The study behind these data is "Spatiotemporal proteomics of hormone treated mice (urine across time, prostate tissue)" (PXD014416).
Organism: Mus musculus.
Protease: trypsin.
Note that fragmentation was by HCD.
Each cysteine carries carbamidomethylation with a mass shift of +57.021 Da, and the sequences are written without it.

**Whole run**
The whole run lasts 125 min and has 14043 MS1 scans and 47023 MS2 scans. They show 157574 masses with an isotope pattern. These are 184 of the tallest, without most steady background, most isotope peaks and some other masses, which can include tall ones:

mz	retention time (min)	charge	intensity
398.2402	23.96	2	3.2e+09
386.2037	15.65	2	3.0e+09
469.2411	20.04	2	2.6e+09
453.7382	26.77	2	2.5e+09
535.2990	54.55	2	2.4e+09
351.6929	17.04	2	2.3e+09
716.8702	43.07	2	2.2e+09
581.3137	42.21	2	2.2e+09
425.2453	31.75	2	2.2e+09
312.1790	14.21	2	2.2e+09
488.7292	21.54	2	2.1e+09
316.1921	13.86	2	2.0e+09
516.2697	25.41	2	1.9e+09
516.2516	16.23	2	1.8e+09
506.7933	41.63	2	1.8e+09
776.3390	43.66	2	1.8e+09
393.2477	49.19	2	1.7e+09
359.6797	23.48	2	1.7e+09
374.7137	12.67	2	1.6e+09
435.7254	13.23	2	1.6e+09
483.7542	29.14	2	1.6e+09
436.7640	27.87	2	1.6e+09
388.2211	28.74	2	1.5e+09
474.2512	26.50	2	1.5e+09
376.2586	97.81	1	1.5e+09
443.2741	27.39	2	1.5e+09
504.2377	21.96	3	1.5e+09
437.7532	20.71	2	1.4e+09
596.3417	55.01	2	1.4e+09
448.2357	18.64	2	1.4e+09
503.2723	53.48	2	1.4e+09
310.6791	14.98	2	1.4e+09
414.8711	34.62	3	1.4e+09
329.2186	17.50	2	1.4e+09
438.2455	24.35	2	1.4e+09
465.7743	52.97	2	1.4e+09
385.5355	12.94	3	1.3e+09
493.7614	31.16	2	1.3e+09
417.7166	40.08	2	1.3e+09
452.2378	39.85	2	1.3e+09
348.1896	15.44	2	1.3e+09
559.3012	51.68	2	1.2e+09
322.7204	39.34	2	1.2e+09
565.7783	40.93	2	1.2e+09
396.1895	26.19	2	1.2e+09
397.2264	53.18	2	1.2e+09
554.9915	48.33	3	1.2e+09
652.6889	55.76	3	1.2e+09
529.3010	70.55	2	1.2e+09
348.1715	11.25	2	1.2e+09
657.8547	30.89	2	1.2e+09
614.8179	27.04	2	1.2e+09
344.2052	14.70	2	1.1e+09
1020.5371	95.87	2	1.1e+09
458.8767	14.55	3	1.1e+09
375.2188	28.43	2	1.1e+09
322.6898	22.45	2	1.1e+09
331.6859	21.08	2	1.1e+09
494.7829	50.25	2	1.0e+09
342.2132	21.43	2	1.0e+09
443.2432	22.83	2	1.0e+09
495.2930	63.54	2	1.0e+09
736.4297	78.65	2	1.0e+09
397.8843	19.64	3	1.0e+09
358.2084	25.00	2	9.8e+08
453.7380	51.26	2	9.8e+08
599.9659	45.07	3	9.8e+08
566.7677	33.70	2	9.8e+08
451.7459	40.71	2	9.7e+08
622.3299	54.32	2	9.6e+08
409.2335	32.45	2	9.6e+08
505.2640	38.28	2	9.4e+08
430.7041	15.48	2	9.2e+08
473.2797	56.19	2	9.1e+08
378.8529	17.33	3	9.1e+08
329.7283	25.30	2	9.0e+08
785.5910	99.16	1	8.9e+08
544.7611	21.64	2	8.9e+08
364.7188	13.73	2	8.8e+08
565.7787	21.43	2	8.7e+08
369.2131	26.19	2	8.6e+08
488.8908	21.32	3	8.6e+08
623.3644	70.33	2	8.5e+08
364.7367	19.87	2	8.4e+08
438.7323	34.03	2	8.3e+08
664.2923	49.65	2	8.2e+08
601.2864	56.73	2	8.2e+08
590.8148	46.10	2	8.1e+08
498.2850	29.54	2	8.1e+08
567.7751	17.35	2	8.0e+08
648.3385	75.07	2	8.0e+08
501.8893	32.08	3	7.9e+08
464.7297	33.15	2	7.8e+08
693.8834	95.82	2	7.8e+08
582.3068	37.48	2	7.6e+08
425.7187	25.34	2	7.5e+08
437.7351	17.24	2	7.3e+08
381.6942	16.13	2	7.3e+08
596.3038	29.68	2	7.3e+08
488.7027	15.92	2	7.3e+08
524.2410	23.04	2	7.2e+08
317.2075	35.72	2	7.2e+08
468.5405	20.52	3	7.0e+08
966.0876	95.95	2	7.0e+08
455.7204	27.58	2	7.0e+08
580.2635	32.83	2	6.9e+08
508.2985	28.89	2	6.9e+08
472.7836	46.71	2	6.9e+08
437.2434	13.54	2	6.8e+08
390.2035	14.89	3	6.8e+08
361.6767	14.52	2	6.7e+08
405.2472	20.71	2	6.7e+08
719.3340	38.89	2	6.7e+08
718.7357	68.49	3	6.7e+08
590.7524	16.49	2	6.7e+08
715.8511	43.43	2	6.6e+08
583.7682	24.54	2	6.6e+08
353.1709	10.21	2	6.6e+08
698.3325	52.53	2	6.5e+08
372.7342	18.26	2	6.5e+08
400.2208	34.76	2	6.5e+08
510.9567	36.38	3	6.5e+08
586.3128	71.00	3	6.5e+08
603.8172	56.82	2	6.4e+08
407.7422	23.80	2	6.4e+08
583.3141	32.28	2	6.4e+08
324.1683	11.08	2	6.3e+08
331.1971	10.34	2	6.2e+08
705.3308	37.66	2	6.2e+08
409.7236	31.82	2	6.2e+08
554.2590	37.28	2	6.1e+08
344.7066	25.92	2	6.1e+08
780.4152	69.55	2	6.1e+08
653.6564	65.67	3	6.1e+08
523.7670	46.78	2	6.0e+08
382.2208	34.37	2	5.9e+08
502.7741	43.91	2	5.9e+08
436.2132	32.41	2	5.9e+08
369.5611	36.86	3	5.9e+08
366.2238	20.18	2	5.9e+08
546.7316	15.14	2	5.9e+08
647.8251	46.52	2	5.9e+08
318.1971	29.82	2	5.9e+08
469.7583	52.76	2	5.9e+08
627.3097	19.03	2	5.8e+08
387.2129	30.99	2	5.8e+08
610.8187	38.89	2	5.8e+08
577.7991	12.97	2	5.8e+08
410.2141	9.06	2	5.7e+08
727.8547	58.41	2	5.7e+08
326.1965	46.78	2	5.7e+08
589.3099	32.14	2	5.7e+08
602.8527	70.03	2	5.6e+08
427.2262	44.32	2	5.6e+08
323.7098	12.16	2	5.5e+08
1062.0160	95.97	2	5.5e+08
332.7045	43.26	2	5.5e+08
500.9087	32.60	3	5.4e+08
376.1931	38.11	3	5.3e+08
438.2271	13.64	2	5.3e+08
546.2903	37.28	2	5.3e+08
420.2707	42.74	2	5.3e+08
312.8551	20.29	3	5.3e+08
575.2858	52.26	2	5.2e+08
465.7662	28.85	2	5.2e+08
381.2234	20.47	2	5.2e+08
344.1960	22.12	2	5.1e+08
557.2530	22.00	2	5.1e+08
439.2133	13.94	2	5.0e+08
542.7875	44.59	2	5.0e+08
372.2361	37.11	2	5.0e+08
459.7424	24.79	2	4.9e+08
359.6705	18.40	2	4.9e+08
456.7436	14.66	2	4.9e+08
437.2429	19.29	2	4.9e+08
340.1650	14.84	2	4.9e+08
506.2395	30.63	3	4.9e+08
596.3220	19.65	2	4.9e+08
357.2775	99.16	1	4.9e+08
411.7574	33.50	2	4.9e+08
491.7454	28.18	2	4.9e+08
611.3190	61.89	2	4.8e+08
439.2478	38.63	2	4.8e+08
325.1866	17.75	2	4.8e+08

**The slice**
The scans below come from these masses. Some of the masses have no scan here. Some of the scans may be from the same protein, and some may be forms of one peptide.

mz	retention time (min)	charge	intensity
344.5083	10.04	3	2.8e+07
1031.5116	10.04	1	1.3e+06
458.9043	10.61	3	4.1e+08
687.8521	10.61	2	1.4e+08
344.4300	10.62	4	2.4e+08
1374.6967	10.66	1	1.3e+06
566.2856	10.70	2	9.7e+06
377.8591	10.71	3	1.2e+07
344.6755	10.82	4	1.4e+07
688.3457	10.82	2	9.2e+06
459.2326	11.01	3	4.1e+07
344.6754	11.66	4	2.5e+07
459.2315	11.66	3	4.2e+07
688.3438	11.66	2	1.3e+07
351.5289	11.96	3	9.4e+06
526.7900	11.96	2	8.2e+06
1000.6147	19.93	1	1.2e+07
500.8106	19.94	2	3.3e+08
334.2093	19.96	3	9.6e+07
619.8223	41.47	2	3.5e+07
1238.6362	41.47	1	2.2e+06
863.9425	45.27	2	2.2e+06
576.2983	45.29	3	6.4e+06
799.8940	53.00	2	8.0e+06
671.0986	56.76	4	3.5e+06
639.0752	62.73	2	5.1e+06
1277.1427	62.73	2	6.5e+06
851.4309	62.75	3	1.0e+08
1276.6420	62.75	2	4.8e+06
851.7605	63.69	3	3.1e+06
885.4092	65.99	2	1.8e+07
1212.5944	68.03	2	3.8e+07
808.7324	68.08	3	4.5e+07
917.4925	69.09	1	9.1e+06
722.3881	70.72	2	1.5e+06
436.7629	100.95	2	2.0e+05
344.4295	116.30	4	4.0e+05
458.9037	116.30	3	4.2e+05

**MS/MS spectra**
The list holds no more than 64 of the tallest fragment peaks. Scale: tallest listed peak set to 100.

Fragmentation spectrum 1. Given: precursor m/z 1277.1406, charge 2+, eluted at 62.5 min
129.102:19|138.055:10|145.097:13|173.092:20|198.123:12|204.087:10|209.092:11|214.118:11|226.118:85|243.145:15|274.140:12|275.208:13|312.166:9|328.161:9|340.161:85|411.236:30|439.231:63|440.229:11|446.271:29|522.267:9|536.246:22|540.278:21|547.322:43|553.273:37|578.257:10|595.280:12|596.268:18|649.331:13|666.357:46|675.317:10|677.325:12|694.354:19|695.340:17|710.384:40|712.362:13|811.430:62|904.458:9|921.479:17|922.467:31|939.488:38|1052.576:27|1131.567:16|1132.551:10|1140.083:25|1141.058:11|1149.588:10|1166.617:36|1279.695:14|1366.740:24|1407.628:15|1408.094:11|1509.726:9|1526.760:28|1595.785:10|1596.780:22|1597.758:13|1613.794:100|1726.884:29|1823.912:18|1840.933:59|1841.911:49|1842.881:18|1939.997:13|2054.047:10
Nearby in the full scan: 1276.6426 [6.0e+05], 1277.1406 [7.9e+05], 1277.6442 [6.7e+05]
Matched peaks: {"1613.79": "b15", "226.12": "internal PQ", "340.16": "internal PQN", "439.23": "internal PQNV", "811.43": "y7", "1840.93": "y16", "666.36": "internal PQNVNI", "547.32": "y5", "710.38": "y6", "939.49": "b9", "553.27": "internal PQNVN", "1166.62": "y10", "922.47": "b9-NH3", "1726.88": "y15", "446.27": "y4", "1526.76": "y13", "1052.58": "y9", "1140.08": "y20 2+", "1366.74": "y12", "1596.78": "b15-NH3", "173.09": "b2", "129.10": "y1-H2O", "694.35": "b7-H2O", "1823.91": "y16-NH3", "596.27": "b6-NH3", "1842.88": "b17", "921.48": "b9-H2O", "695.34": "b7-NH3", "1131.57": "y20-NH3 2+", "243.15": "internal NK", "1279.70": "y11", "145.10": "a2", "712.36": "b7", "1940.00": "y17", "275.21": "y2", "198.12": "internal PQ-CO", "274.14": "b3", "595.28": "b6-H2O", "214.12": "internal NV", "1595.79": "b15-H2O", "1149.59": "y10-NH3", "2054.05": "y18", "1509.73": "y13-NH3", "328.16": "internal NVN"}
Assignment: TATPQNVNISCSLNLQTYTGNKK picked at isotope +1
Probability: 99%
Not ruled out: none in contention
From: Protein-glutamine gamma-glutamyltransferase 4 (Tgm4, Q8BZH1)

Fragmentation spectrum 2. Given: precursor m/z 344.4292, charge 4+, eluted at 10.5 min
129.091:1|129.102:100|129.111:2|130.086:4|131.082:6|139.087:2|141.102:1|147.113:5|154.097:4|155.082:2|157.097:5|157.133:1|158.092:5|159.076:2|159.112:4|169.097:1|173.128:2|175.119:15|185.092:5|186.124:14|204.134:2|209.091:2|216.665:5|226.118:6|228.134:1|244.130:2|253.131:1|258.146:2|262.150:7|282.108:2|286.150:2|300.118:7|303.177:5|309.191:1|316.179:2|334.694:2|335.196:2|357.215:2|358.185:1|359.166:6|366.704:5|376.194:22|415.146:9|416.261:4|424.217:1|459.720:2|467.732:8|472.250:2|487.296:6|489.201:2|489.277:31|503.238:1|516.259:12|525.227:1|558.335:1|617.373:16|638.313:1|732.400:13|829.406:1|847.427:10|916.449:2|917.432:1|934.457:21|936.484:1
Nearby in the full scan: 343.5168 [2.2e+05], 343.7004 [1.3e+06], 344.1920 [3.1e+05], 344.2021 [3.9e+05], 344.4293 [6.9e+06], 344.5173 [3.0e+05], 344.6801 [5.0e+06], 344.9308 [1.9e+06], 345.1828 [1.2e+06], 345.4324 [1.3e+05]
Matched peaks: {"489.28": "y4", "376.19": "y3", "934.46": "y8", "617.37": "y5", "175.12": "y1", "186.12": "internal GK", "732.40": "y6", "516.26": "y9 2+", "847.43": "y7", "415.15": "internal PSDD", "467.73": "y8 2+", "300.12": "internal PSD", "262.15": "y2", "359.17": "y3-NH3", "131.08": "a2", "366.70": "y6 2+", "157.10": "internal PS-CO", "158.09": "y1-NH3", "185.09": "internal PS", "282.11": "internal PSD-H2O", "916.45": "y8-H2O", "159.08": "b2", "244.13": "internal DK", "357.22": "internal DKL", "472.25": "y4-NH3", "309.19": "y5 2+", "228.13": "internal LN", "424.22": "y7 2+", "917.43": "y8-NH3", "358.19": "y3-H2O"}
Assignment: ASGKPSDDKLNSR
Probability: 99%
Not ruled out: none in contention
From: Protein-glutamine gamma-glutamyltransferase 4 (Tgm4, Q8BZH1)

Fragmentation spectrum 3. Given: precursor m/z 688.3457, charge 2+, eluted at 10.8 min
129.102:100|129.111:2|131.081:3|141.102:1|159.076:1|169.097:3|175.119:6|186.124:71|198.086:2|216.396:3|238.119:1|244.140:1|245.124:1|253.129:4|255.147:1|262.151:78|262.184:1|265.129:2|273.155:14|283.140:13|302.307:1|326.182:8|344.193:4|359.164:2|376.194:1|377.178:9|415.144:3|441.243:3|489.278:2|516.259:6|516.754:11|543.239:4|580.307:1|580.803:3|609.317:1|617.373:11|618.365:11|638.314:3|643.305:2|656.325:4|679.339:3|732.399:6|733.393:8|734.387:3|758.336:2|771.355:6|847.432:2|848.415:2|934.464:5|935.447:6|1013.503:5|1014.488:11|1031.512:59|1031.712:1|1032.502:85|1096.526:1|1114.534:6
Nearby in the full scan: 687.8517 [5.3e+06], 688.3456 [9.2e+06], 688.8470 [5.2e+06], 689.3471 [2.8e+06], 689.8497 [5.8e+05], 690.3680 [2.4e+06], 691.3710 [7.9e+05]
Relative to scan 2, the neutral mass is about 0.99 Da heavier. Recurring here: that scan's b2, y1 and y2. Moved by the same mass: that scan's y3 to 377.18, y5 to 618.37, y6 to 733.39, y7 to 848.42, y8 to 935.45.
Matched peaks: {"1032.50": "y9", "262.15": "y2", "186.12": "internal GK", "273.16": "internal SGK", "1014.49": "y9-H2O", "618.37": "y5", "516.75": "y9 2+", "377.18": "y3", "733.39": "y6", "326.18": "b4-H2O", "175.12": "y1", "1114.53": "b11", "935.45": "y8", "344.19": "b4", "656.33": "internal PSDDKL", "679.34": "precursor-H2O 2+", "131.08": "a2", "441.24": "b5", "580.80": "y10 2+", "198.09": "b3-H2O", "643.31": "b7", "848.42": "y7", "359.16": "y3-H2O", "758.34": "b8", "159.08": "b2", "245.12": "y2-NH3", "1096.53": "b11-H2O", "609.32": "y11 2+", "244.14": "y2-H2O", "255.15": "internal SGK-H2O"}
Assignment: ASGKPSDDKLN(deam)SR
Probability: 99%
Not ruled out: none in contention
From: Protein-glutamine gamma-glutamyltransferase 4 (Tgm4, Q8BZH1)

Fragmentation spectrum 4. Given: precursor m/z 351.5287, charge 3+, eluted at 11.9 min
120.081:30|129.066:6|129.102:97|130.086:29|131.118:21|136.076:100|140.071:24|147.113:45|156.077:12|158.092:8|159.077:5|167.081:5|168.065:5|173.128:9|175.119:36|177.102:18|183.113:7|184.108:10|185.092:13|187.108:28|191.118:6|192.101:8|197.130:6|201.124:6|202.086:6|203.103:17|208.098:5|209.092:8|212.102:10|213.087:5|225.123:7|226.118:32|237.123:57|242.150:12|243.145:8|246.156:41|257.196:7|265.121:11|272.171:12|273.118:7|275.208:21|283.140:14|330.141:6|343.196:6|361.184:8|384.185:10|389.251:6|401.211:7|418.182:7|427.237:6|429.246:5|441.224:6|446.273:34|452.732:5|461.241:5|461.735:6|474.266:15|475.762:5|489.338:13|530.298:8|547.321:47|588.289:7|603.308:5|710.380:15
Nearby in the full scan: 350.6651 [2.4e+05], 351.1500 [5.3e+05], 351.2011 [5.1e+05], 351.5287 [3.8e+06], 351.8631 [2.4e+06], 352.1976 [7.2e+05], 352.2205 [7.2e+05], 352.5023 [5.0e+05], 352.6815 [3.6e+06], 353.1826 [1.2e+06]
Matched peaks: {"136.08": "imm Y", "129.10": "y1-H2O", "547.32": "y5", "147.11": "y1", "446.27": "y4", "130.09": "y1-NH3", "275.21": "y2", "710.38": "y6", "242.15": "b2", "530.30": "y5-NH3", "225.12": "b2-NH3", "273.12": "internal TGN", "257.20": "y2-H2O", "461.74": "y8-NH3 2+", "343.20": "b3", "389.25": "y3", "429.25": "y4-NH3", "461.24": "y8-H2O 2+"}
Assignment: LQTYTGNKK
Probability: 99%
Not ruled out: none in contention
From: Protein-glutamine gamma-glutamyltransferase 4 (Tgm4, Q8BZH1)

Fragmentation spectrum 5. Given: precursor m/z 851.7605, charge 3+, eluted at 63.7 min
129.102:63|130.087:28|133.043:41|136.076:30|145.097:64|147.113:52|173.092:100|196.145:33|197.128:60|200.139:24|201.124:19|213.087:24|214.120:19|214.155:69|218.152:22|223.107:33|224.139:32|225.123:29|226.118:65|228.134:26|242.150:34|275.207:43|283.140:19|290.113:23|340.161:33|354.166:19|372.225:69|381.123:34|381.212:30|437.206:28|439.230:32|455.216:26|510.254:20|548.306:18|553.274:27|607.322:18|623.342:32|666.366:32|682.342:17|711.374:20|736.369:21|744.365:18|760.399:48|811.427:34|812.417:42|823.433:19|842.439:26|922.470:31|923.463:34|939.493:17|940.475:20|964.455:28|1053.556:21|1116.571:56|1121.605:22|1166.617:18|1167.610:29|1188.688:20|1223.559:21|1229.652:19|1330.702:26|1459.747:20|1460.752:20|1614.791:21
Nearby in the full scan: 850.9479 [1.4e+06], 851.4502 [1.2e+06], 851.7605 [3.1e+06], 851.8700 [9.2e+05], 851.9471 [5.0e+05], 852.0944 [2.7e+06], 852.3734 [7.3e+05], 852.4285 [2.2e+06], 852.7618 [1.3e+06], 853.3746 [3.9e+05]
Matched peaks: {"173.09": "b2", "372.23": "y3-H2O", "145.10": "a2", "129.10": "y1-H2O", "147.11": "y1", "275.21": "y2", "812.42": "y7", "133.04": "imm C(cam)", "923.46": "y8-NH3", "340.16": "internal PQN", "439.23": "internal PQNV", "922.47": "b9-NH3", "136.08": "imm Y", "1167.61": "y10", "130.09": "y1-NH3", "553.27": "internal PQNVN", "1053.56": "y9", "1614.79": "y14", "940.48": "y8", "711.37": "y6", "548.31": "y5", "939.49": "b9"}
Assignment: TATPQNVNISCSLNLQTYTGN(deam)KK
Probability: 90%
Not ruled out: none in contention
From: Protein-glutamine gamma-glutamyltransferase 4 (Tgm4, Q8BZH1)

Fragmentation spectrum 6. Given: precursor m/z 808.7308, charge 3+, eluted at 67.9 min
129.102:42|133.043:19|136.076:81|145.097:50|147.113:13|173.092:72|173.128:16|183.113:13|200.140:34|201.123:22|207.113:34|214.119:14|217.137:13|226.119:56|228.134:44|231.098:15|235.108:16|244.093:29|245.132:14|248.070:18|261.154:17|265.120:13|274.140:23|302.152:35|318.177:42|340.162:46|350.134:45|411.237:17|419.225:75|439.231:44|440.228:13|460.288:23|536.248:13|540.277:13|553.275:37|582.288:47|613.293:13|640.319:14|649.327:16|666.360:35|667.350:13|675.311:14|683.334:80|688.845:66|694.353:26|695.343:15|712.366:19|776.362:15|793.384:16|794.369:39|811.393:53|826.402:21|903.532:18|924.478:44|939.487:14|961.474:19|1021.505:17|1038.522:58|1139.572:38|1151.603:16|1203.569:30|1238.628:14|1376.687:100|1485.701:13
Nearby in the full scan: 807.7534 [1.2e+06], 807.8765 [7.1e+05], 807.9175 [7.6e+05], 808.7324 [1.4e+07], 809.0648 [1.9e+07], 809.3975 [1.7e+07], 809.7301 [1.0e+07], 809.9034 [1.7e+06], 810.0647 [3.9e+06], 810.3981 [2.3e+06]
Relative to scan 5, this peptide measures about 129.09 Da lighter. Shared peaks include scan 5's b2, b9 and y1. Moved by the same mass: scan 5's y5 to 419.23 (y4 here), y6 to 582.29 (y5 here), y7 to 683.33 (y6 here), y8 to 811.39 (y7 here), y9 to 924.48 (y8 here).
Matched peaks: {"136.08": "imm Y", "683.33": "y6", "419.23": "y4", "173.09": "b2", "1038.52": "y9", "226.12": "internal PQ", "811.39": "y7", "145.10": "a2", "582.29": "y5", "340.16": "internal PQN", "924.48": "y8", "439.23": "internal PQNV", "228.13": "internal NI", "129.10": "y1-H2O", "318.18": "y3", "794.37": "y7-NH3", "553.28": "internal PQNVN", "666.36": "internal PQNVNI", "200.14": "internal NI-CO", "694.35": "b7-H2O", "274.14": "b3", "201.12": "internal IS", "826.40": "b8", "712.37": "b7", "133.04": "imm C(cam)", "248.07": "internal SC", "261.15": "y2", "793.38": "y7-H2O", "1151.60": "y10", "173.13": "internal IS-CO", "939.49": "b9", "1238.63": "y11", "214.12": "internal NV", "265.12": "internal TY", "613.29": "b6", "1485.70": "y13", "183.11": "internal IS-H2O", "147.11": "y1"}
Assignment: TATPQNVNISCSLNLQTYTGNK
Probability: 99%
Not ruled out: none in contention
From: Protein-glutamine gamma-glutamyltransferase 4 (Tgm4, Q8BZH1)

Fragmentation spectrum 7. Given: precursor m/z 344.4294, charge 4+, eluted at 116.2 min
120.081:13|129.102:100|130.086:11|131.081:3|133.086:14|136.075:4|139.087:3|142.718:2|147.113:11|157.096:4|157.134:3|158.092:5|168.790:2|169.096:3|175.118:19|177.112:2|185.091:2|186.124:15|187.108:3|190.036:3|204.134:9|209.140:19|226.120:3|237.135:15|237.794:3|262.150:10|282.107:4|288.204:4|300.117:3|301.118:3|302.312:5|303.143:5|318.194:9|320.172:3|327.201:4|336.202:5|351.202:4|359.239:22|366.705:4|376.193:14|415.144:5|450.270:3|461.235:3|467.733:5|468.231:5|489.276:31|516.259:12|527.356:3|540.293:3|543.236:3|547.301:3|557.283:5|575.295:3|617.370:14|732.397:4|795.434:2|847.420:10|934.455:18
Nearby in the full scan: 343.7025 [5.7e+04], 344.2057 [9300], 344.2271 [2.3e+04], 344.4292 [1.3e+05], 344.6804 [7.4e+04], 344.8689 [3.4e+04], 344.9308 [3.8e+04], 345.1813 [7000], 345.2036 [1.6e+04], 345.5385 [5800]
The same precursor as scan 2, but 106 min later. Recurring here: scan 2's y4, y5, y6, y6 2+, y7, y8, y8 2+ and y9 2+.
Matched peaks: {"489.28": "y4", "175.12": "y1", "934.46": "y8", "376.19": "y3", "617.37": "y5", "516.26": "y9 2+", "262.15": "y2", "847.42": "y7", "468.23": "y8 2+ 13C", "158.09": "y1-NH3", "467.73": "y8 2+", "415.14": "internal PSDD", "557.28": "b11 2+", "282.11": "internal PSD-H2O", "732.40": "y6", "366.71": "y6 2+", "131.08": "a2", "543.24": "internal PSDDK", "300.12": "internal PSD"}
Assignment: ASGKPSDDKLNSR
Probability: 99%
Not ruled out: none in contention
From: Protein-glutamine gamma-glutamyltransferase 4 (Tgm4, Q8BZH1)

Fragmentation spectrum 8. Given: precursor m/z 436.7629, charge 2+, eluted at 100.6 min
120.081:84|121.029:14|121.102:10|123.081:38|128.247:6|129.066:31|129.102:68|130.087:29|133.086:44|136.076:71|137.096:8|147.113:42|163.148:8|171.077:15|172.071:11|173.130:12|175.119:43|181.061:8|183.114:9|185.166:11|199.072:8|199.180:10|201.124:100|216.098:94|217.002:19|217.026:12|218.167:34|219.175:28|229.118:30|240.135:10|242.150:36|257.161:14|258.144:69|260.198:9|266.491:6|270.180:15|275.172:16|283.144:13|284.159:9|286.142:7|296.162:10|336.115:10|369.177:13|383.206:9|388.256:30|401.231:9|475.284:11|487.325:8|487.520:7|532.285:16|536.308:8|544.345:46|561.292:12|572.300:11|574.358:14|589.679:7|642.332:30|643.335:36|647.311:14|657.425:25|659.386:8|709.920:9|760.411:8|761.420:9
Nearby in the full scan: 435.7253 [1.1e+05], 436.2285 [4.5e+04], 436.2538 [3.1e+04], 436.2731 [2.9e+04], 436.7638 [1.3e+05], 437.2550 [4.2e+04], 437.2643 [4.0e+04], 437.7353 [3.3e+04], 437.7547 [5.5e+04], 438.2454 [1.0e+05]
Matched peaks: {"216.10": "b2", "258.14": "y2-NH3", "129.10": "y1-H2O", "544.35": "y5", "147.11": "y1", "388.26": "y3", "130.09": "y1-NH3", "657.43": "y6", "275.17": "y2", "270.18": "internal LGV", "257.16": "y2-H2O", "369.18": "b4-NH3", "487.33": "y4", "199.07": "b2-NH3"}
Assignment: TNLGVIQK
Probability: 99%
Not ruled out: none in contention
From: Protein-glutamine gamma-glutamyltransferase 4 (Tgm4, Q8BZH1)

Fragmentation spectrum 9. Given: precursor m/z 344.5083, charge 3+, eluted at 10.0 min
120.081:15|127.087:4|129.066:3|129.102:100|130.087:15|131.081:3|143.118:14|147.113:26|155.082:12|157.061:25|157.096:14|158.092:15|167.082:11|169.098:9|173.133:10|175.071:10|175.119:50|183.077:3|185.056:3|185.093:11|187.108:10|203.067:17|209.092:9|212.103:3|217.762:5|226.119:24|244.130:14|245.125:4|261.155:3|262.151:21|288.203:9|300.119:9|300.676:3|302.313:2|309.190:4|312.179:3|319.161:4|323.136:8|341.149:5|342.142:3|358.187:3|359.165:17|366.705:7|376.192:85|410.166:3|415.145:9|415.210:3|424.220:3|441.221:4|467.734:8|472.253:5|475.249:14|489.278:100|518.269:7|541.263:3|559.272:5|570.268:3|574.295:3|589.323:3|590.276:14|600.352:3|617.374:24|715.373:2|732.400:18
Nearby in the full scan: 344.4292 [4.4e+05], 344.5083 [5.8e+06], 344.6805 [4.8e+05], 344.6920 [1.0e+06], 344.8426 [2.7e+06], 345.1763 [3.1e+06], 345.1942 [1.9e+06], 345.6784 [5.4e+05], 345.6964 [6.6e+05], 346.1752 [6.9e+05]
Against scan 2, the neutral mass is about 343.18 Da lighter. Recurring here: that scan's y3, y4, y5, y5 2+, y6, y6 2+, y7 2+ and y8 2+.
Matched peaks: {"489.28": "y4", "376.19": "y3", "175.12": "y1", "617.37": "y5", "262.15": "y2", "732.40": "y6", "359.17": "y3-NH3", "203.07": "internal SD", "158.09": "y1-NH3", "157.10": "a2", "244.13": "internal DK", "167.08": "b2-H2O", "185.09": "b2", "175.07": "internal SD-CO", "300.12": "b3", "415.15": "b4", "467.73": "y8 2+", "366.71": "y6 2+", "472.25": "y4-NH3", "245.13": "y2-NH3", "309.19": "y5 2+", "424.22": "y7 2+", "300.68": "y5-NH3 2+", "185.06": "internal SD-H2O", "358.19": "y3-H2O", "600.35": "y5-NH3", "415.21": "y7-H2O 2+", "715.37": "y6-NH3"}
Assignment: PSDDKLNSR
Probability: 99%
Not ruled out: none in contention
From: Protein-glutamine gamma-glutamyltransferase 4 (Tgm4, Q8BZH1)

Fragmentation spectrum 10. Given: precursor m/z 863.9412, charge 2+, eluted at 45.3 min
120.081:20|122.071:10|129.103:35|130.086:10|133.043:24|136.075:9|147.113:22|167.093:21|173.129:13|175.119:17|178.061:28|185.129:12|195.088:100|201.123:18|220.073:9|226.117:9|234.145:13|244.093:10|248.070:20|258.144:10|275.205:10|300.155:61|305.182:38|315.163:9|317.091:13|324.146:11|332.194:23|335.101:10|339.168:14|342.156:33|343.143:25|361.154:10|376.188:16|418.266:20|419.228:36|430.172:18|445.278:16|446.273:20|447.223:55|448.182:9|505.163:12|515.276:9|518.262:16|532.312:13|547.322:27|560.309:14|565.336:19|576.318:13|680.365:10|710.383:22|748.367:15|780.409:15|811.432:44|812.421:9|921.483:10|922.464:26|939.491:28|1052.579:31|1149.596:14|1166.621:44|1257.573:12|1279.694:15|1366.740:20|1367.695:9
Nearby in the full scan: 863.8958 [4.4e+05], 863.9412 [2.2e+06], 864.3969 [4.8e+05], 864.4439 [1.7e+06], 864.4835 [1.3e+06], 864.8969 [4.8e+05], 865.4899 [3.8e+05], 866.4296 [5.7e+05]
Relative to scan 4, the neutral mass is about 674.30 Da heavier. Shared peaks include scan 4's y1, y2, y4, y5 and y6.
Matched peaks: {"811.43": "y7", "1166.62": "y10", "129.10": "y1-H2O", "1052.58": "y9", "939.49": "y8", "547.32": "y5", "922.46": "y8-NH3", "343.14": "b3-H2O", "133.04": "imm C(cam)", "710.38": "y6", "147.11": "y1", "446.27": "y4", "1366.74": "y12", "201.12": "b2", "430.17": "b4-H2O", "1279.69": "y11", "1149.60": "y10-NH3", "173.13": "a2", "317.09": "internal SCS-H2O", "335.10": "internal SCS", "130.09": "y1-NH3", "361.15": "b3", "275.21": "y2", "921.48": "y8-H2O", "448.18": "b4", "136.08": "imm Y"}
Assignment: ISCSLNLQTYTGNKK
Probability: 99%
Not ruled out: none in contention
From: Protein-glutamine gamma-glutamyltransferase 4 (Tgm4, Q8BZH1)

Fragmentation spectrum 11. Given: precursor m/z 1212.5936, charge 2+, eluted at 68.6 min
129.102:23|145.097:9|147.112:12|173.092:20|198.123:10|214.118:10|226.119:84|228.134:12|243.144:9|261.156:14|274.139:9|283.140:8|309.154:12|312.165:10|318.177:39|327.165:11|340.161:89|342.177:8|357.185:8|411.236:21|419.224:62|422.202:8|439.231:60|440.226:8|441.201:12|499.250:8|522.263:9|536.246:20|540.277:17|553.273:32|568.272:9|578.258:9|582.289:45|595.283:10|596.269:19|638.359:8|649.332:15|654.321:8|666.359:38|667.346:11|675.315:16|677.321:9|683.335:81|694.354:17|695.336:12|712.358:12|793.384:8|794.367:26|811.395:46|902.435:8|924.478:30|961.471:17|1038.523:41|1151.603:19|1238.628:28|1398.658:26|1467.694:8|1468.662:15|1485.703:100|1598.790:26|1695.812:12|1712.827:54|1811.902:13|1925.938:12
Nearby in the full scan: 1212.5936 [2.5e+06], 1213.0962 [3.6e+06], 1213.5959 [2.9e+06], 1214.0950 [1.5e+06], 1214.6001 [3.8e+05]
Same neutral mass as scan 6, at another charge. The peaks in common include scan 6's y5, y6, y7, y8, y9, y10, y11 and y13.
Matched peaks: {"1485.70": "y13", "340.16": "internal PQN", "226.12": "internal PQ", "683.34": "y6", "419.22": "y4", "439.23": "internal PQNV", "1712.83": "y15", "811.40": "y7", "582.29": "y5", "1038.52": "y9", "318.18": "y3", "666.36": "internal PQNVNI", "553.27": "internal PQNVN", "924.48": "y8", "1238.63": "y11", "1398.66": "y12", "794.37": "y7-NH3", "1598.79": "y14", "129.10": "y1-H2O", "173.09": "b2", "596.27": "b6-NH3", "1151.60": "y10", "694.35": "b7-H2O", "1468.66": "y13-NH3", "261.16": "y2", "1811.90": "y16", "712.36": "b7", "147.11": "y1", "1925.94": "y17", "1695.81": "y15-NH3", "695.34": "b7-NH3", "309.15": "internal TPQ-H2O", "228.13": "internal NI", "327.17": "internal TPQ", "198.12": "internal PQ-CO", "214.12": "internal NV", "595.28": "b6-H2O", "145.10": "a2", "274.14": "b3", "243.14": "y2-H2O", "499.25": "b5", "793.38": "y7-H2O", "342.18": "internal QNV", "1467.69": "y13-H2O"}
Assignment: TATPQNVNISCSLNLQTYTGNK
Probability: 99%
Not ruled out: none in contention
From: Protein-glutamine gamma-glutamyltransferase 4 (Tgm4, Q8BZH1)

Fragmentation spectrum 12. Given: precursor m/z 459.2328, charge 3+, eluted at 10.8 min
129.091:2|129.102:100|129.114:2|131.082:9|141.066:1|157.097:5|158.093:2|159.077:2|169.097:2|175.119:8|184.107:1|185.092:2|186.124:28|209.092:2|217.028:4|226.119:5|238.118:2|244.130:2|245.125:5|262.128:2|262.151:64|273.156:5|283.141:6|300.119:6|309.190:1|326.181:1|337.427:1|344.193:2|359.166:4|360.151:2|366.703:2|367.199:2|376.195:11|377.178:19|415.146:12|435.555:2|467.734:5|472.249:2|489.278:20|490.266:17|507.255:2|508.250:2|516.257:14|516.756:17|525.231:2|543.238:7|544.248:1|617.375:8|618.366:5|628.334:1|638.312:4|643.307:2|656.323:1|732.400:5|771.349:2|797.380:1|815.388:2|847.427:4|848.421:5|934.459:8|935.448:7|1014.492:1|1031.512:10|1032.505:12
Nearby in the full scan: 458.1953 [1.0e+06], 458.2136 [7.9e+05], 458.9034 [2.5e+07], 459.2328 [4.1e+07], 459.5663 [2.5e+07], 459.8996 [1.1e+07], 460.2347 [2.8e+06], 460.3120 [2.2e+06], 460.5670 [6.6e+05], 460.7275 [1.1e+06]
Same neutral mass as scan 3, at another charge and at about the same time. Recurring here: that scan's y1, y2, y3, y5, y7, y8, y9 and y9 2+.
Matched peaks: {"262.15": "y2", "377.18": "y3", "490.27": "y4", "516.76": "y9 2+", "415.15": "internal PSDD", "1032.51": "y9", "131.08": "a2", "175.12": "y1", "935.45": "y8", "300.12": "internal PSD", "618.37": "y5", "273.16": "internal SGK", "245.13": "y2-NH3", "848.42": "y7", "359.17": "y3-H2O", "472.25": "y4-H2O", "367.20": "y6 2+", "159.08": "b2", "360.15": "y3-NH3", "508.25": "y9-NH3 2+", "643.31": "b7", "435.56": "y12 3+", "158.09": "y1-NH3", "344.19": "b4", "129.11": "imm R", "1014.49": "y9-H2O", "141.07": "b2-H2O", "326.18": "b4-H2O"}
Assignment: ASGKPSDDKLN(deam)SR
Probability: 90%
Not ruled out: ASGKPSDDKLNSR picked at isotope +1 (5%)
A deamidated peptide is hard to tell from a heavier isotope of the unmodified one.
From: Protein-glutamine gamma-glutamyltransferase 4 (Tgm4, Q8BZH1)

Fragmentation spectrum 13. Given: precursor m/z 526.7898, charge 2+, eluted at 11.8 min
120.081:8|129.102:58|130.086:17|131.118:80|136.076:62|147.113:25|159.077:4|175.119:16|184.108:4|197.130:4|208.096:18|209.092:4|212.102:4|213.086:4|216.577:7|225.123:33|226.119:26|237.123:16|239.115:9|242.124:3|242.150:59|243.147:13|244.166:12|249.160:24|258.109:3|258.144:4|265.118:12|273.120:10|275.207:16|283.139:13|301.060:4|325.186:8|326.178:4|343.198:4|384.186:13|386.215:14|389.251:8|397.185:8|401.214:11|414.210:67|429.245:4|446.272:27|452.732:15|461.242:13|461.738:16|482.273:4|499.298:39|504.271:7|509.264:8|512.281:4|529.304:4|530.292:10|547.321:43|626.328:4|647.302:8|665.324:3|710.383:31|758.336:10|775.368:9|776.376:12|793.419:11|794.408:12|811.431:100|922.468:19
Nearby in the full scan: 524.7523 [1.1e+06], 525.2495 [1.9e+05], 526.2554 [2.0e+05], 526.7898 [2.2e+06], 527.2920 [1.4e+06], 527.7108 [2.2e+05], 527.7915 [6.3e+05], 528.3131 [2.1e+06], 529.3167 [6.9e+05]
Same neutral mass as scan 4, at another charge and at about the same time. Recurring here: scan 4's b2, b3, y1, y2, y3, y4, y5 and y6.
Matched peaks: {"811.43": "y7", "136.08": "imm Y", "242.15": "b2", "129.10": "y1-H2O", "547.32": "y5", "225.12": "b2-NH3", "710.38": "y6", "446.27": "y4", "147.11": "y1", "922.47": "y8-NH3", "130.09": "y1-NH3", "237.12": "internal TY-CO", "275.21": "y2", "461.74": "y8-NH3 2+", "461.24": "y8-H2O 2+", "243.15": "internal NK", "265.12": "internal TY", "794.41": "y7-NH3", "793.42": "y7-H2O", "401.21": "internal TGNK", "273.12": "internal TGN", "530.29": "y5-NH3", "647.30": "b6-NH3", "325.19": "b3-H2O", "389.25": "y3", "343.20": "b3", "529.30": "y5-H2O", "429.25": "y4-NH3", "159.08": "internal TG"}
Assignment: LQTYTGNKK
Probability: 99%
Not ruled out: none in contention
From: Protein-glutamine gamma-glutamyltransferase 4 (Tgm4, Q8BZH1)

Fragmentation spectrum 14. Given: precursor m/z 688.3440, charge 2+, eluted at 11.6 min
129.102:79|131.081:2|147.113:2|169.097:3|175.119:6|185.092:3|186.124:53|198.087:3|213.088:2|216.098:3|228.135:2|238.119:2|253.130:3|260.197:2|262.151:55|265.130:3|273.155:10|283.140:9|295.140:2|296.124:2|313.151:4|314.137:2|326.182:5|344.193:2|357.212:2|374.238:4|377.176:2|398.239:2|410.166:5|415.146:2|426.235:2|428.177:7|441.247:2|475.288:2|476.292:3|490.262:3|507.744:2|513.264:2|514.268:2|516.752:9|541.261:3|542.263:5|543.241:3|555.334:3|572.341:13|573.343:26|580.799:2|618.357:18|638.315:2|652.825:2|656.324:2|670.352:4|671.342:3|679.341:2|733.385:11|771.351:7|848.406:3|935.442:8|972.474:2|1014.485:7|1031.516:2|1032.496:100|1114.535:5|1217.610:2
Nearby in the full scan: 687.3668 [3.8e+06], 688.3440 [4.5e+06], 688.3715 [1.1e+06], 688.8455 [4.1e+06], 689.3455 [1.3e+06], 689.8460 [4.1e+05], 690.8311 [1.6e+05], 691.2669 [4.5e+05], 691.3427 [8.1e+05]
The same neutral mass as scan 12, in a different charge state. The peaks in common include scan 12's y2, y3, y4, y5, y7, y8, y9 and y9 2+.
Matched peaks: {"1032.50": "y9", "262.15": "y2", "186.12": "internal GK", "618.36": "y5", "733.39": "y6", "273.16": "internal SGK", "516.75": "y9 2+", "935.44": "y8", "1014.49": "y9-H2O", "175.12": "y1", "326.18": "b4-H2O", "1114.54": "b11", "313.15": "b7-H2O 2+", "198.09": "b3-H2O", "490.26": "y4", "543.24": "internal PSDDK", "185.09": "internal PS", "848.41": "y7", "216.10": "b3", "357.21": "internal DKL", "415.15": "internal PSDD", "377.18": "y3", "344.19": "b4", "652.83": "y12 2+", "441.25": "b5", "656.32": "internal PSDDKL", "580.80": "y10 2+", "679.34": "precursor-H2O 2+", "1217.61": "y11", "131.08": "a2", "507.74": "y9-H2O 2+"}
Assignment: ASGKPSDDKLN(deam)SR
Probability: 99%
Not ruled out: none in contention
From: Protein-glutamine gamma-glutamyltransferase 4 (Tgm4, Q8BZH1)

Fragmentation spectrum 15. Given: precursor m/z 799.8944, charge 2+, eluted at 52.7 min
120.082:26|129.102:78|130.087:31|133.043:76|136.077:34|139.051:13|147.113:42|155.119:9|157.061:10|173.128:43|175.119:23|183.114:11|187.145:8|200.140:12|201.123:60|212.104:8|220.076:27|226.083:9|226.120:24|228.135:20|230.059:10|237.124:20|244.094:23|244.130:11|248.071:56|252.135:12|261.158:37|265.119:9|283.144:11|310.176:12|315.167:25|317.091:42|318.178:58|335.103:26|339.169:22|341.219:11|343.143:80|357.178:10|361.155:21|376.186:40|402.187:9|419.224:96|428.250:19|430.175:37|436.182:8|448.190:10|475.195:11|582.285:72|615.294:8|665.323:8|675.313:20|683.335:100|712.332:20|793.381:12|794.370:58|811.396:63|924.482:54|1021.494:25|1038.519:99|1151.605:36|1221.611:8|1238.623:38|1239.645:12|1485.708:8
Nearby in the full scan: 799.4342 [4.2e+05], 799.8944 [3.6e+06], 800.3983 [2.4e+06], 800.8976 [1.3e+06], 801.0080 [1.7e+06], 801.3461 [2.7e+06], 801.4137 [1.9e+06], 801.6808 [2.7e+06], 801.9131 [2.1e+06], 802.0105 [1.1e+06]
Relative to scan 10, this peptide measures about 128.09 Da lighter. Shared peaks include scan 10's b2, b3, b4 and y1. Moved by the same mass: scan 10's y4 to 318.18 (y3 here), y5 to 419.22 (y4 here), y6 to 582.29 (y5 here), y7 to 683.34 (y6 here), y8 to 811.40 (y7 here).
Matched peaks: {"683.34": "y6", "1038.52": "y9", "419.22": "y4", "343.14": "b3-H2O", "129.10": "y1-H2O", "133.04": "imm C(cam)", "582.29": "y5", "811.40": "y7", "201.12": "b2", "318.18": "y3", "794.37": "y7-NH3", "248.07": "internal SC", "924.48": "y8", "173.13": "a2", "317.09": "internal SCS-H2O", "147.11": "y1", "1238.62": "y11", "430.18": "b4-H2O", "261.16": "y2", "1151.61": "y10", "136.08": "imm Y", "130.09": "y1-NH3", "220.08": "internal SC-CO", "335.10": "internal SCS", "315.17": "internal SLN", "1021.49": "y9-NH3", "361.16": "b3", "675.31": "b6", "237.12": "internal TY-CO", "228.14": "internal LN", "428.25": "internal SLNL", "200.14": "internal LN-CO", "793.38": "y7-H2O", "183.11": "b2-H2O", "475.20": "internal CSLN", "244.13": "y2-NH3", "341.22": "internal LNL", "230.06": "internal SC-H2O", "448.19": "b4", "265.12": "internal TY", "665.32": "y6-H2O", "1221.61": "y11-NH3", "1485.71": "y13", "436.18": "internal YTGN"}
Assignment: ISCSLNLQTYTGNK
Probability: 99%
Not ruled out: none in contention
From: Protein-glutamine gamma-glutamyltransferase 4 (Tgm4, Q8BZH1)

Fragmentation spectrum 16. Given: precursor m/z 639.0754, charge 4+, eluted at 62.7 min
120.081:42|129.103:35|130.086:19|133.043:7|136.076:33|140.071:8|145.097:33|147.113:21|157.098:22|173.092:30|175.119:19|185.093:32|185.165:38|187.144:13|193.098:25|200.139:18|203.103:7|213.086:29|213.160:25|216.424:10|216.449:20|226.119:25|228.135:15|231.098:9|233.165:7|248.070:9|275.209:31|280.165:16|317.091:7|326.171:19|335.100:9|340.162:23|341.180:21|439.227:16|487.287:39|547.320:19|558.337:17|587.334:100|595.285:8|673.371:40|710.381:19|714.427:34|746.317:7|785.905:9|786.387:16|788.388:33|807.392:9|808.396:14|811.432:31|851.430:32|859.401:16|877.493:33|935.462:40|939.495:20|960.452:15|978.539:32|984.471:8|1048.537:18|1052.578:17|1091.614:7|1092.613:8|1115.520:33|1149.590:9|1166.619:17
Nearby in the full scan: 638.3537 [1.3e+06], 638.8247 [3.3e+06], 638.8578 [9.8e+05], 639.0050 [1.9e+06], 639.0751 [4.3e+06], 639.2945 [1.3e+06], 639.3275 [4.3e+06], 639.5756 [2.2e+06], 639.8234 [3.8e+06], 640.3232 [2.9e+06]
Matched peaks: {"129.10": "y1-H2O", "136.08": "imm Y", "145.10": "a2", "851.43": "precursor 3+", "275.21": "y2", "811.43": "y7", "173.09": "b2", "340.16": "internal PQN", "147.11": "y1", "939.50": "b9", "710.38": "y6", "547.32": "y5", "130.09": "y1-NH3", "1166.62": "y10", "1052.58": "y9", "439.23": "internal PQNV", "808.40": "b8-H2O", "807.39": "y14 2+", "335.10": "internal SCS", "1149.59": "y10-NH3", "595.29": "b6-H2O", "133.04": "imm C(cam)", "317.09": "internal SCS-H2O"}
Assignment: TATPQNVNISCSLNLQTYTGNKK picked at isotope +1
Probability: 90%
Not ruled out: none in contention
From: Protein-glutamine gamma-glutamyltransferase 4 (Tgm4, Q8BZH1)

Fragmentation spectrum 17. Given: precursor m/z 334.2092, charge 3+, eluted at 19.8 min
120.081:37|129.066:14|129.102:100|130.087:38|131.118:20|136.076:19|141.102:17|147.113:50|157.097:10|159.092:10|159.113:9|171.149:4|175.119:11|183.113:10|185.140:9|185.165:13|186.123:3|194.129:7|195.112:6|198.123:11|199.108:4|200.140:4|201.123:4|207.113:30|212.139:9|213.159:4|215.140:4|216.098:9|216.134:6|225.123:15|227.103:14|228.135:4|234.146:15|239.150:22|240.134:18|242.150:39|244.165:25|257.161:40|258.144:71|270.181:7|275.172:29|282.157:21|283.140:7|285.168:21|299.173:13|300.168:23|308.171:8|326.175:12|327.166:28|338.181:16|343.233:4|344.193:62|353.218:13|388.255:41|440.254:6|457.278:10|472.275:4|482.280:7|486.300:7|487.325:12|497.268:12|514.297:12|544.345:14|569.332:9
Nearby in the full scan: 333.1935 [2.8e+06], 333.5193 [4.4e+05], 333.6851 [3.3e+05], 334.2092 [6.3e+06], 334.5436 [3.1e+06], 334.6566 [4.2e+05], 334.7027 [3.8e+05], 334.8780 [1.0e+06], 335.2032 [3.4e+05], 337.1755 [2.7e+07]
Relative to scan 8, the neutral mass is about 128.09 Da heavier. Shared peaks include that scan's y1, y2, y3, y4 and y5. Shifted by that mass: that scan's b2 to 344.19 (b3 here).
Matched peaks: {"129.10": "y1-H2O", "258.14": "y2-NH3", "344.19": "b3", "147.11": "y1", "388.26": "y3", "257.16": "y2-H2O", "130.09": "y1-NH3", "275.17": "y2", "327.17": "b3-NH3", "244.17": "y4 2+", "544.35": "y5", "487.33": "y4", "514.30": "b5", "497.27": "b5-NH3", "457.28": "b4", "212.14": "b2-H2O", "486.30": "a5", "270.18": "internal LGV", "440.25": "b4-NH3"}
Assignment: KTNLGVIQK
Probability: 99%
Not ruled out: none in contention
From: Protein-glutamine gamma-glutamyltransferase 4 (Tgm4, Q8BZH1)

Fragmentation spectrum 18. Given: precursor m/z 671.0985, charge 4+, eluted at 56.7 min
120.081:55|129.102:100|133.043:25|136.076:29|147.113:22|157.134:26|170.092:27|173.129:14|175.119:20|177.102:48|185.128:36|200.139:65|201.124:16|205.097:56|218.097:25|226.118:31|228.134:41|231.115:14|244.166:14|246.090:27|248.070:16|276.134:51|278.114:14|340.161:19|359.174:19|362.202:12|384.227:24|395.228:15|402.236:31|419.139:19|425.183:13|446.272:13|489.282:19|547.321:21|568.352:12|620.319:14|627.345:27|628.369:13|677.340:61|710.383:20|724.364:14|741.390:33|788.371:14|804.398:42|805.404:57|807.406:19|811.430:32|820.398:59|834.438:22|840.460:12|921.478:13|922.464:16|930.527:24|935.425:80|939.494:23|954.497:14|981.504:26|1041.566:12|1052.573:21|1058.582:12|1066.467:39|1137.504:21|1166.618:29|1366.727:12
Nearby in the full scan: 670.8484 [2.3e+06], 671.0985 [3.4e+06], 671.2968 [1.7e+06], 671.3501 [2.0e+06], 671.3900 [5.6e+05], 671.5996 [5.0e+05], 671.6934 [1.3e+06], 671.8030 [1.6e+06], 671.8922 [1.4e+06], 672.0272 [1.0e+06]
Matched peaks: {"129.10": "y1-H2O", "741.39": "b7", "811.43": "y7", "402.24": "b4", "1166.62": "y10", "136.08": "imm Y", "627.35": "b6", "133.04": "imm C(cam)", "384.23": "b4-H2O", "939.49": "y8", "147.11": "y1", "1052.57": "y9", "547.32": "y5", "710.38": "y6", "340.16": "internal PQN", "807.41": "y14 2+", "922.46": "y8-NH3", "724.36": "b7-NH3", "954.50": "b9", "921.48": "y8-H2O", "446.27": "y4", "1366.73": "y12", "840.46": "b8"}
Assignment: KTATPQNVNISCSLNLQTYTGNKK picked at isotope +1
Probability: 99%
Not ruled out: none in contention
From: Protein-glutamine gamma-glutamyltransferase 4 (Tgm4, Q8BZH1)

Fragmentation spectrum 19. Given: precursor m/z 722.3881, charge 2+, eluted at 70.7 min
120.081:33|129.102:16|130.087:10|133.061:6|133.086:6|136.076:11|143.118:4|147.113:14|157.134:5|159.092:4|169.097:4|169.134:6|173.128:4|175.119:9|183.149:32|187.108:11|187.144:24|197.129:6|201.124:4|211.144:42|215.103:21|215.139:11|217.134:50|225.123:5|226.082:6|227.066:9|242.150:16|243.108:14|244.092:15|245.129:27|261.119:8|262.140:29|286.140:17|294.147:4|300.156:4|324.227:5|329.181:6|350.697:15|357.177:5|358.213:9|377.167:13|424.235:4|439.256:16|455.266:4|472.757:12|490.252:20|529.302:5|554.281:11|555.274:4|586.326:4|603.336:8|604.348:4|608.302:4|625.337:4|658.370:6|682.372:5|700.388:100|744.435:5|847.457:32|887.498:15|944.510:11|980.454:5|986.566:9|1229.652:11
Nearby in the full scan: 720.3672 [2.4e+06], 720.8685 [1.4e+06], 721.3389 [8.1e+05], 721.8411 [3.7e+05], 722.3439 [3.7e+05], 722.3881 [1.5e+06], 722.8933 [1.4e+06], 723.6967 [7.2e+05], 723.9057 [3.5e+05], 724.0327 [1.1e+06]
Matched peaks: {"187.14": "a2", "244.09": "y2-NH3", "243.11": "y2-H2O", "215.14": "b2", "1229.65": "y11", "261.12": "y2", "329.18": "b3", "197.13": "b2-H2O", "133.06": "y1", "357.18": "y3-NH3", "625.34": "b6-H2O"}
Assignment: TLNNSLQISVLQN
Probability: 50%
Not ruled out: none in contention
From: Protein-glutamine gamma-glutamyltransferase 4 (Tgm4, Q8BZH1), if the peptide is right

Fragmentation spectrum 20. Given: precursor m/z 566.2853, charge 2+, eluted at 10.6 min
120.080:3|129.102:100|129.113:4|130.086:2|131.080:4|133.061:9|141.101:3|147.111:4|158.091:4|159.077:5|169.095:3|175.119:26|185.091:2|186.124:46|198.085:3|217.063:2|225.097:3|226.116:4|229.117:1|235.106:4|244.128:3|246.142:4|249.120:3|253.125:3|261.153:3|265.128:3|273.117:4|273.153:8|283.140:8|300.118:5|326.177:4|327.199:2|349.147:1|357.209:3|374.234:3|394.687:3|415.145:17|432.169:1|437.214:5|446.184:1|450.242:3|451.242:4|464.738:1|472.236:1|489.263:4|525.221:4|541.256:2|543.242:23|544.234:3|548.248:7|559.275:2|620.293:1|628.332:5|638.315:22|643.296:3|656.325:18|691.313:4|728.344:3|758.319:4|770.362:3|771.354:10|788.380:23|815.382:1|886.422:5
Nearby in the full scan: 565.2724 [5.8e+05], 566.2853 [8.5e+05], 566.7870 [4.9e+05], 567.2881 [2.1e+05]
Against scan 2, this peptide measures about 243.13 Da lighter. Recurring here: scan 2's b2. Moved by the same mass: that scan's y3 to 133.06 (y1 here), y4 to 246.14 (y2 here), y5 to 374.23 (y3 here), y6 to 489.26 (y4 here), y8 to 691.31 (y6 here).
Matched peaks: {"788.38": "y7", "771.35": "y7-NH3", "133.06": "y1", "273.15": "internal SGK", "159.08": "b2", "886.42": "b9", "131.08": "a2", "246.14": "y2", "326.18": "b4-H2O", "758.32": "b8", "489.26": "y4", "691.31": "y6", "643.30": "b7", "770.36": "y7-H2O", "198.09": "b3-H2O", "374.23": "y3", "357.21": "y3-NH3", "394.69": "y7 2+", "229.12": "y2-NH3", "446.18": "internal SDDK", "472.24": "y4-NH3"}
Assignment: ASGKPSDDKLN
Probability: 99%
Not ruled out: none in contention
From: Protein-glutamine gamma-glutamyltransferase 4 (Tgm4, Q8BZH1)

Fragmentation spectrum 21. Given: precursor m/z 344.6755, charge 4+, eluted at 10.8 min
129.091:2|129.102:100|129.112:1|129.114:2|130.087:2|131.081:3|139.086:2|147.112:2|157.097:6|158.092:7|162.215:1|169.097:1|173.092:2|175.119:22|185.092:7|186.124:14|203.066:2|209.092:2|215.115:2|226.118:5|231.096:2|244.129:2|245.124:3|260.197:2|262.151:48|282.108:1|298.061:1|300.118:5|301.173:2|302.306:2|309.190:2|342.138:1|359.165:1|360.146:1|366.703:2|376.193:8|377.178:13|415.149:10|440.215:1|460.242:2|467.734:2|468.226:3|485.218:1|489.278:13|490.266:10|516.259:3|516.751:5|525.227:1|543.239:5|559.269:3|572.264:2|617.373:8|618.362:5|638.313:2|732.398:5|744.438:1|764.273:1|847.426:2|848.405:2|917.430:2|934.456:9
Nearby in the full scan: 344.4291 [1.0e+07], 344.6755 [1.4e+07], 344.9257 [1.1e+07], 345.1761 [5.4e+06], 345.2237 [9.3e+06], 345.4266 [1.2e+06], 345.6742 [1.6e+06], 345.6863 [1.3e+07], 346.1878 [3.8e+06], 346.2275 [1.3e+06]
The same neutral mass and time as scan 3, whose y2, y3, y5, y7 and y9 2+ recur. So it is probably the same peptide, although on its own this scan gives no match.
Matched peaks: nothing assigned
Assignment: unknown

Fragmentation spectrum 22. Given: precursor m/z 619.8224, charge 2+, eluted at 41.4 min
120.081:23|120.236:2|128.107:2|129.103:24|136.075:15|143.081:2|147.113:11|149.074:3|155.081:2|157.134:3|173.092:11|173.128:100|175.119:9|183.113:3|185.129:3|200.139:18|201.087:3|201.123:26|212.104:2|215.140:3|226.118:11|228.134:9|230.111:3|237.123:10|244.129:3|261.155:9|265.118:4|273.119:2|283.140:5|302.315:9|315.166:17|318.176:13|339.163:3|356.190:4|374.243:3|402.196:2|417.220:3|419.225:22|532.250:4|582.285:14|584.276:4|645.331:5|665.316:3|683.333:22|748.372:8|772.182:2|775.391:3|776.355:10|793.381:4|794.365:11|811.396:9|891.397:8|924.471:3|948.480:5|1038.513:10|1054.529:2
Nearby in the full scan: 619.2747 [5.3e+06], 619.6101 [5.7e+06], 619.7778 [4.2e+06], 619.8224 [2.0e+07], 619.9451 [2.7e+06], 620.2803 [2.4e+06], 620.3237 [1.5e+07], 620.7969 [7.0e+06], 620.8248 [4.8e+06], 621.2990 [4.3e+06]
Compared with scan 15, this peptide measures about 360.14 Da lighter. Recurring here: that scan's y2, y3, y4, y5, y6, y7, y8 and y9. Shifted by that mass: that scan's b6 to 315.17 (b3 here).
Matched peaks: {"173.13": "a2", "201.12": "b2", "129.10": "y1-H2O", "683.33": "y6", "419.23": "y4", "200.14": "internal LN-CO", "315.17": "b3", "136.08": "imm Y", "582.29": "y5", "318.18": "y3", "147.11": "y1", "794.37": "y7-NH3", "237.12": "internal TY-CO", "1038.51": "y9", "261.16": "y2", "228.13": "internal LN", "811.40": "y7", "793.38": "y7-H2O", "356.19": "internal NLQ", "265.12": "internal TY", "183.11": "b2-H2O", "244.13": "y2-NH3", "924.47": "y8", "230.11": "internal QT", "665.32": "y6-H2O", "212.10": "internal QT-H2O", "402.20": "y4-NH3", "273.12": "internal TGN"}
Assignment: SLNLQTYTGNK
Probability: 99%
Not ruled out: none in contention
From: Protein-glutamine gamma-glutamyltransferase 4 (Tgm4, Q8BZH1)

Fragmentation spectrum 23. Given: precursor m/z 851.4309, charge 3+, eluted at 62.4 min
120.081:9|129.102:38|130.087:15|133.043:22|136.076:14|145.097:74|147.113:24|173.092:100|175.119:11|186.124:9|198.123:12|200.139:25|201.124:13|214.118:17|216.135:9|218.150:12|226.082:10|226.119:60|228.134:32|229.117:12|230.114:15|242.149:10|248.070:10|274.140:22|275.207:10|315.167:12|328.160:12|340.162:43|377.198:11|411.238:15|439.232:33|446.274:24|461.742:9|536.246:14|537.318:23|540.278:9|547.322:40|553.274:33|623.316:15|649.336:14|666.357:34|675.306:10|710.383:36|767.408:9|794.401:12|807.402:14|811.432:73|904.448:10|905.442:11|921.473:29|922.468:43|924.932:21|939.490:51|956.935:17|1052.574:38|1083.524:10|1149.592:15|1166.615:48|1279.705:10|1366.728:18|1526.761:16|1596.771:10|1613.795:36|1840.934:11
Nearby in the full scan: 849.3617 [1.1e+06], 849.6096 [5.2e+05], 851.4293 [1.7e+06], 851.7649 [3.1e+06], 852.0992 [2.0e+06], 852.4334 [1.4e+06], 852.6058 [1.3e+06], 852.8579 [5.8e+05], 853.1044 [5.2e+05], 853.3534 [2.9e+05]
Compared with scan 5, the neutral mass is about 0.99 Da lighter. The peaks in common include scan 5's b2, b9, y1 and y2. Shifted by that mass: that scan's y5 to 547.32, y6 to 710.38, y7 to 811.43, y9 to 1052.57, y10 to 1166.62.
Matched peaks: {"173.09": "b2", "145.10": "a2", "811.43": "y7", "226.12": "internal PQ", "939.49": "b9", "1166.62": "y10", "922.47": "b9-NH3", "340.16": "internal PQN", "547.32": "y5", "129.10": "y1-H2O", "1052.57": "y9", "710.38": "y6", "1613.80": "b15", "666.36": "internal PQNVNI", "439.23": "internal PQNV", "553.27": "internal PQNVN", "228.13": "internal NI", "921.47": "b9-H2O", "200.14": "internal NI-CO", "446.27": "y4", "147.11": "y1", "274.14": "b3", "133.04": "imm C(cam)", "1366.73": "y12", "214.12": "internal NV", "1526.76": "y13", "1149.59": "y10-NH3", "230.11": "internal QT", "130.09": "y1-NH3", "807.40": "y14 2+", "136.08": "imm Y", "201.12": "internal IS", "198.12": "internal PQ-CO", "328.16": "internal NVN", "315.17": "internal NIS", "794.40": "y7-NH3", "1840.93": "y16", "248.07": "internal SC", "242.15": "internal LQ", "1596.77": "b15-NH3", "1279.71": "y11", "275.21": "y2", "186.12": "internal NV-CO"}
Assignment: TATPQNVNISCSLNLQTYTGNKK
Probability: 99%
Not ruled out: none in contention
From: Protein-glutamine gamma-glutamyltransferase 4 (Tgm4, Q8BZH1)

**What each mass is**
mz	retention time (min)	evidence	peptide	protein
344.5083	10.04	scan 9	PSDDKLNSR	Tgm4
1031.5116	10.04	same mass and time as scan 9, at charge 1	PSDDKLNSR	Tgm4
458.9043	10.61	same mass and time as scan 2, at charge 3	ASGKPSDDKLNSR	Tgm4
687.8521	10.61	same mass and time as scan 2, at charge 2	ASGKPSDDKLNSR	Tgm4
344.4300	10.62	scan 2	ASGKPSDDKLNSR	Tgm4
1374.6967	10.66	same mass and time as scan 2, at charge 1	ASGKPSDDKLNSR	Tgm4
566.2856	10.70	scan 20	ASGKPSDDKLN	Tgm4
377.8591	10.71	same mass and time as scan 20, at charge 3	ASGKPSDDKLN	Tgm4
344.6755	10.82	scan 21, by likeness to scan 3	ASGKPSDDKLN(deam)SR	Tgm4
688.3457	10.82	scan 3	ASGKPSDDKLN(deam)SR	Tgm4
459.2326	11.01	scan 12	ASGKPSDDKLN(deam)SR	Tgm4
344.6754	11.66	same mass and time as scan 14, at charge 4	ASGKPSDDKLN(deam)SR	Tgm4
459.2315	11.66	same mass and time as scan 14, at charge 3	ASGKPSDDKLN(deam)SR	Tgm4
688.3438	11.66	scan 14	ASGKPSDDKLN(deam)SR	Tgm4
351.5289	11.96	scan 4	LQTYTGNKK	Tgm4
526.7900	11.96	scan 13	LQTYTGNKK	Tgm4
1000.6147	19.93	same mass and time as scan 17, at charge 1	KTNLGVIQK	Tgm4
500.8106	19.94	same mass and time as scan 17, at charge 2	KTNLGVIQK	Tgm4
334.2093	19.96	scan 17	KTNLGVIQK	Tgm4
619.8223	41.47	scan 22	SLNLQTYTGNK	Tgm4
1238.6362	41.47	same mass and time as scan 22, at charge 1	SLNLQTYTGNK	Tgm4
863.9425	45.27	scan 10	ISCSLNLQTYTGNKK	Tgm4
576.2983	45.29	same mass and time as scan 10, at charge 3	ISCSLNLQTYTGNKK	Tgm4
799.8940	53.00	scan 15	ISCSLNLQTYTGNK	Tgm4
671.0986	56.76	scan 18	KTATPQNVNISCSLNLQTYTGNKK picked at isotope +1	Tgm4
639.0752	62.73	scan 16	TATPQNVNISCSLNLQTYTGNKK picked at isotope +1	Tgm4
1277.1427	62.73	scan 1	TATPQNVNISCSLNLQTYTGNKK picked at isotope +1	Tgm4
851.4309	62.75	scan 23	TATPQNVNISCSLNLQTYTGNKK	Tgm4
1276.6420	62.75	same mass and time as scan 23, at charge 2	TATPQNVNISCSLNLQTYTGNKK	Tgm4
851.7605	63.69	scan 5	TATPQNVNISCSLNLQTYTGN(deam)KK	Tgm4
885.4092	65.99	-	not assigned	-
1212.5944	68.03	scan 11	TATPQNVNISCSLNLQTYTGNK	Tgm4
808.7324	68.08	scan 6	TATPQNVNISCSLNLQTYTGNK	Tgm4
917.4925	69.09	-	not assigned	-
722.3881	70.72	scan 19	TLNNSLQISVLQN (only a guess)	Tgm4, if the peptide is right
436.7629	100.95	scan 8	TNLGVIQK	Tgm4
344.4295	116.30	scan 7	ASGKPSDDKLNSR	Tgm4
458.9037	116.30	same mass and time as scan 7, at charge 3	ASGKPSDDKLNSR	Tgm4

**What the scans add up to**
- Scans 1, 2, 3, 4, 5, 6, 7, 8, 9, 10, 11, 12, 13, 14, 15, 16, 17, 18, 20, 22 and 23: 12 peptides of Protein-glutamine gamma-glutamyltransferase 4 (Tgm4, Q8BZH1). These scans cover residues 441-453 and 483-514 of its 670 residues. Scan 19 may belong here too.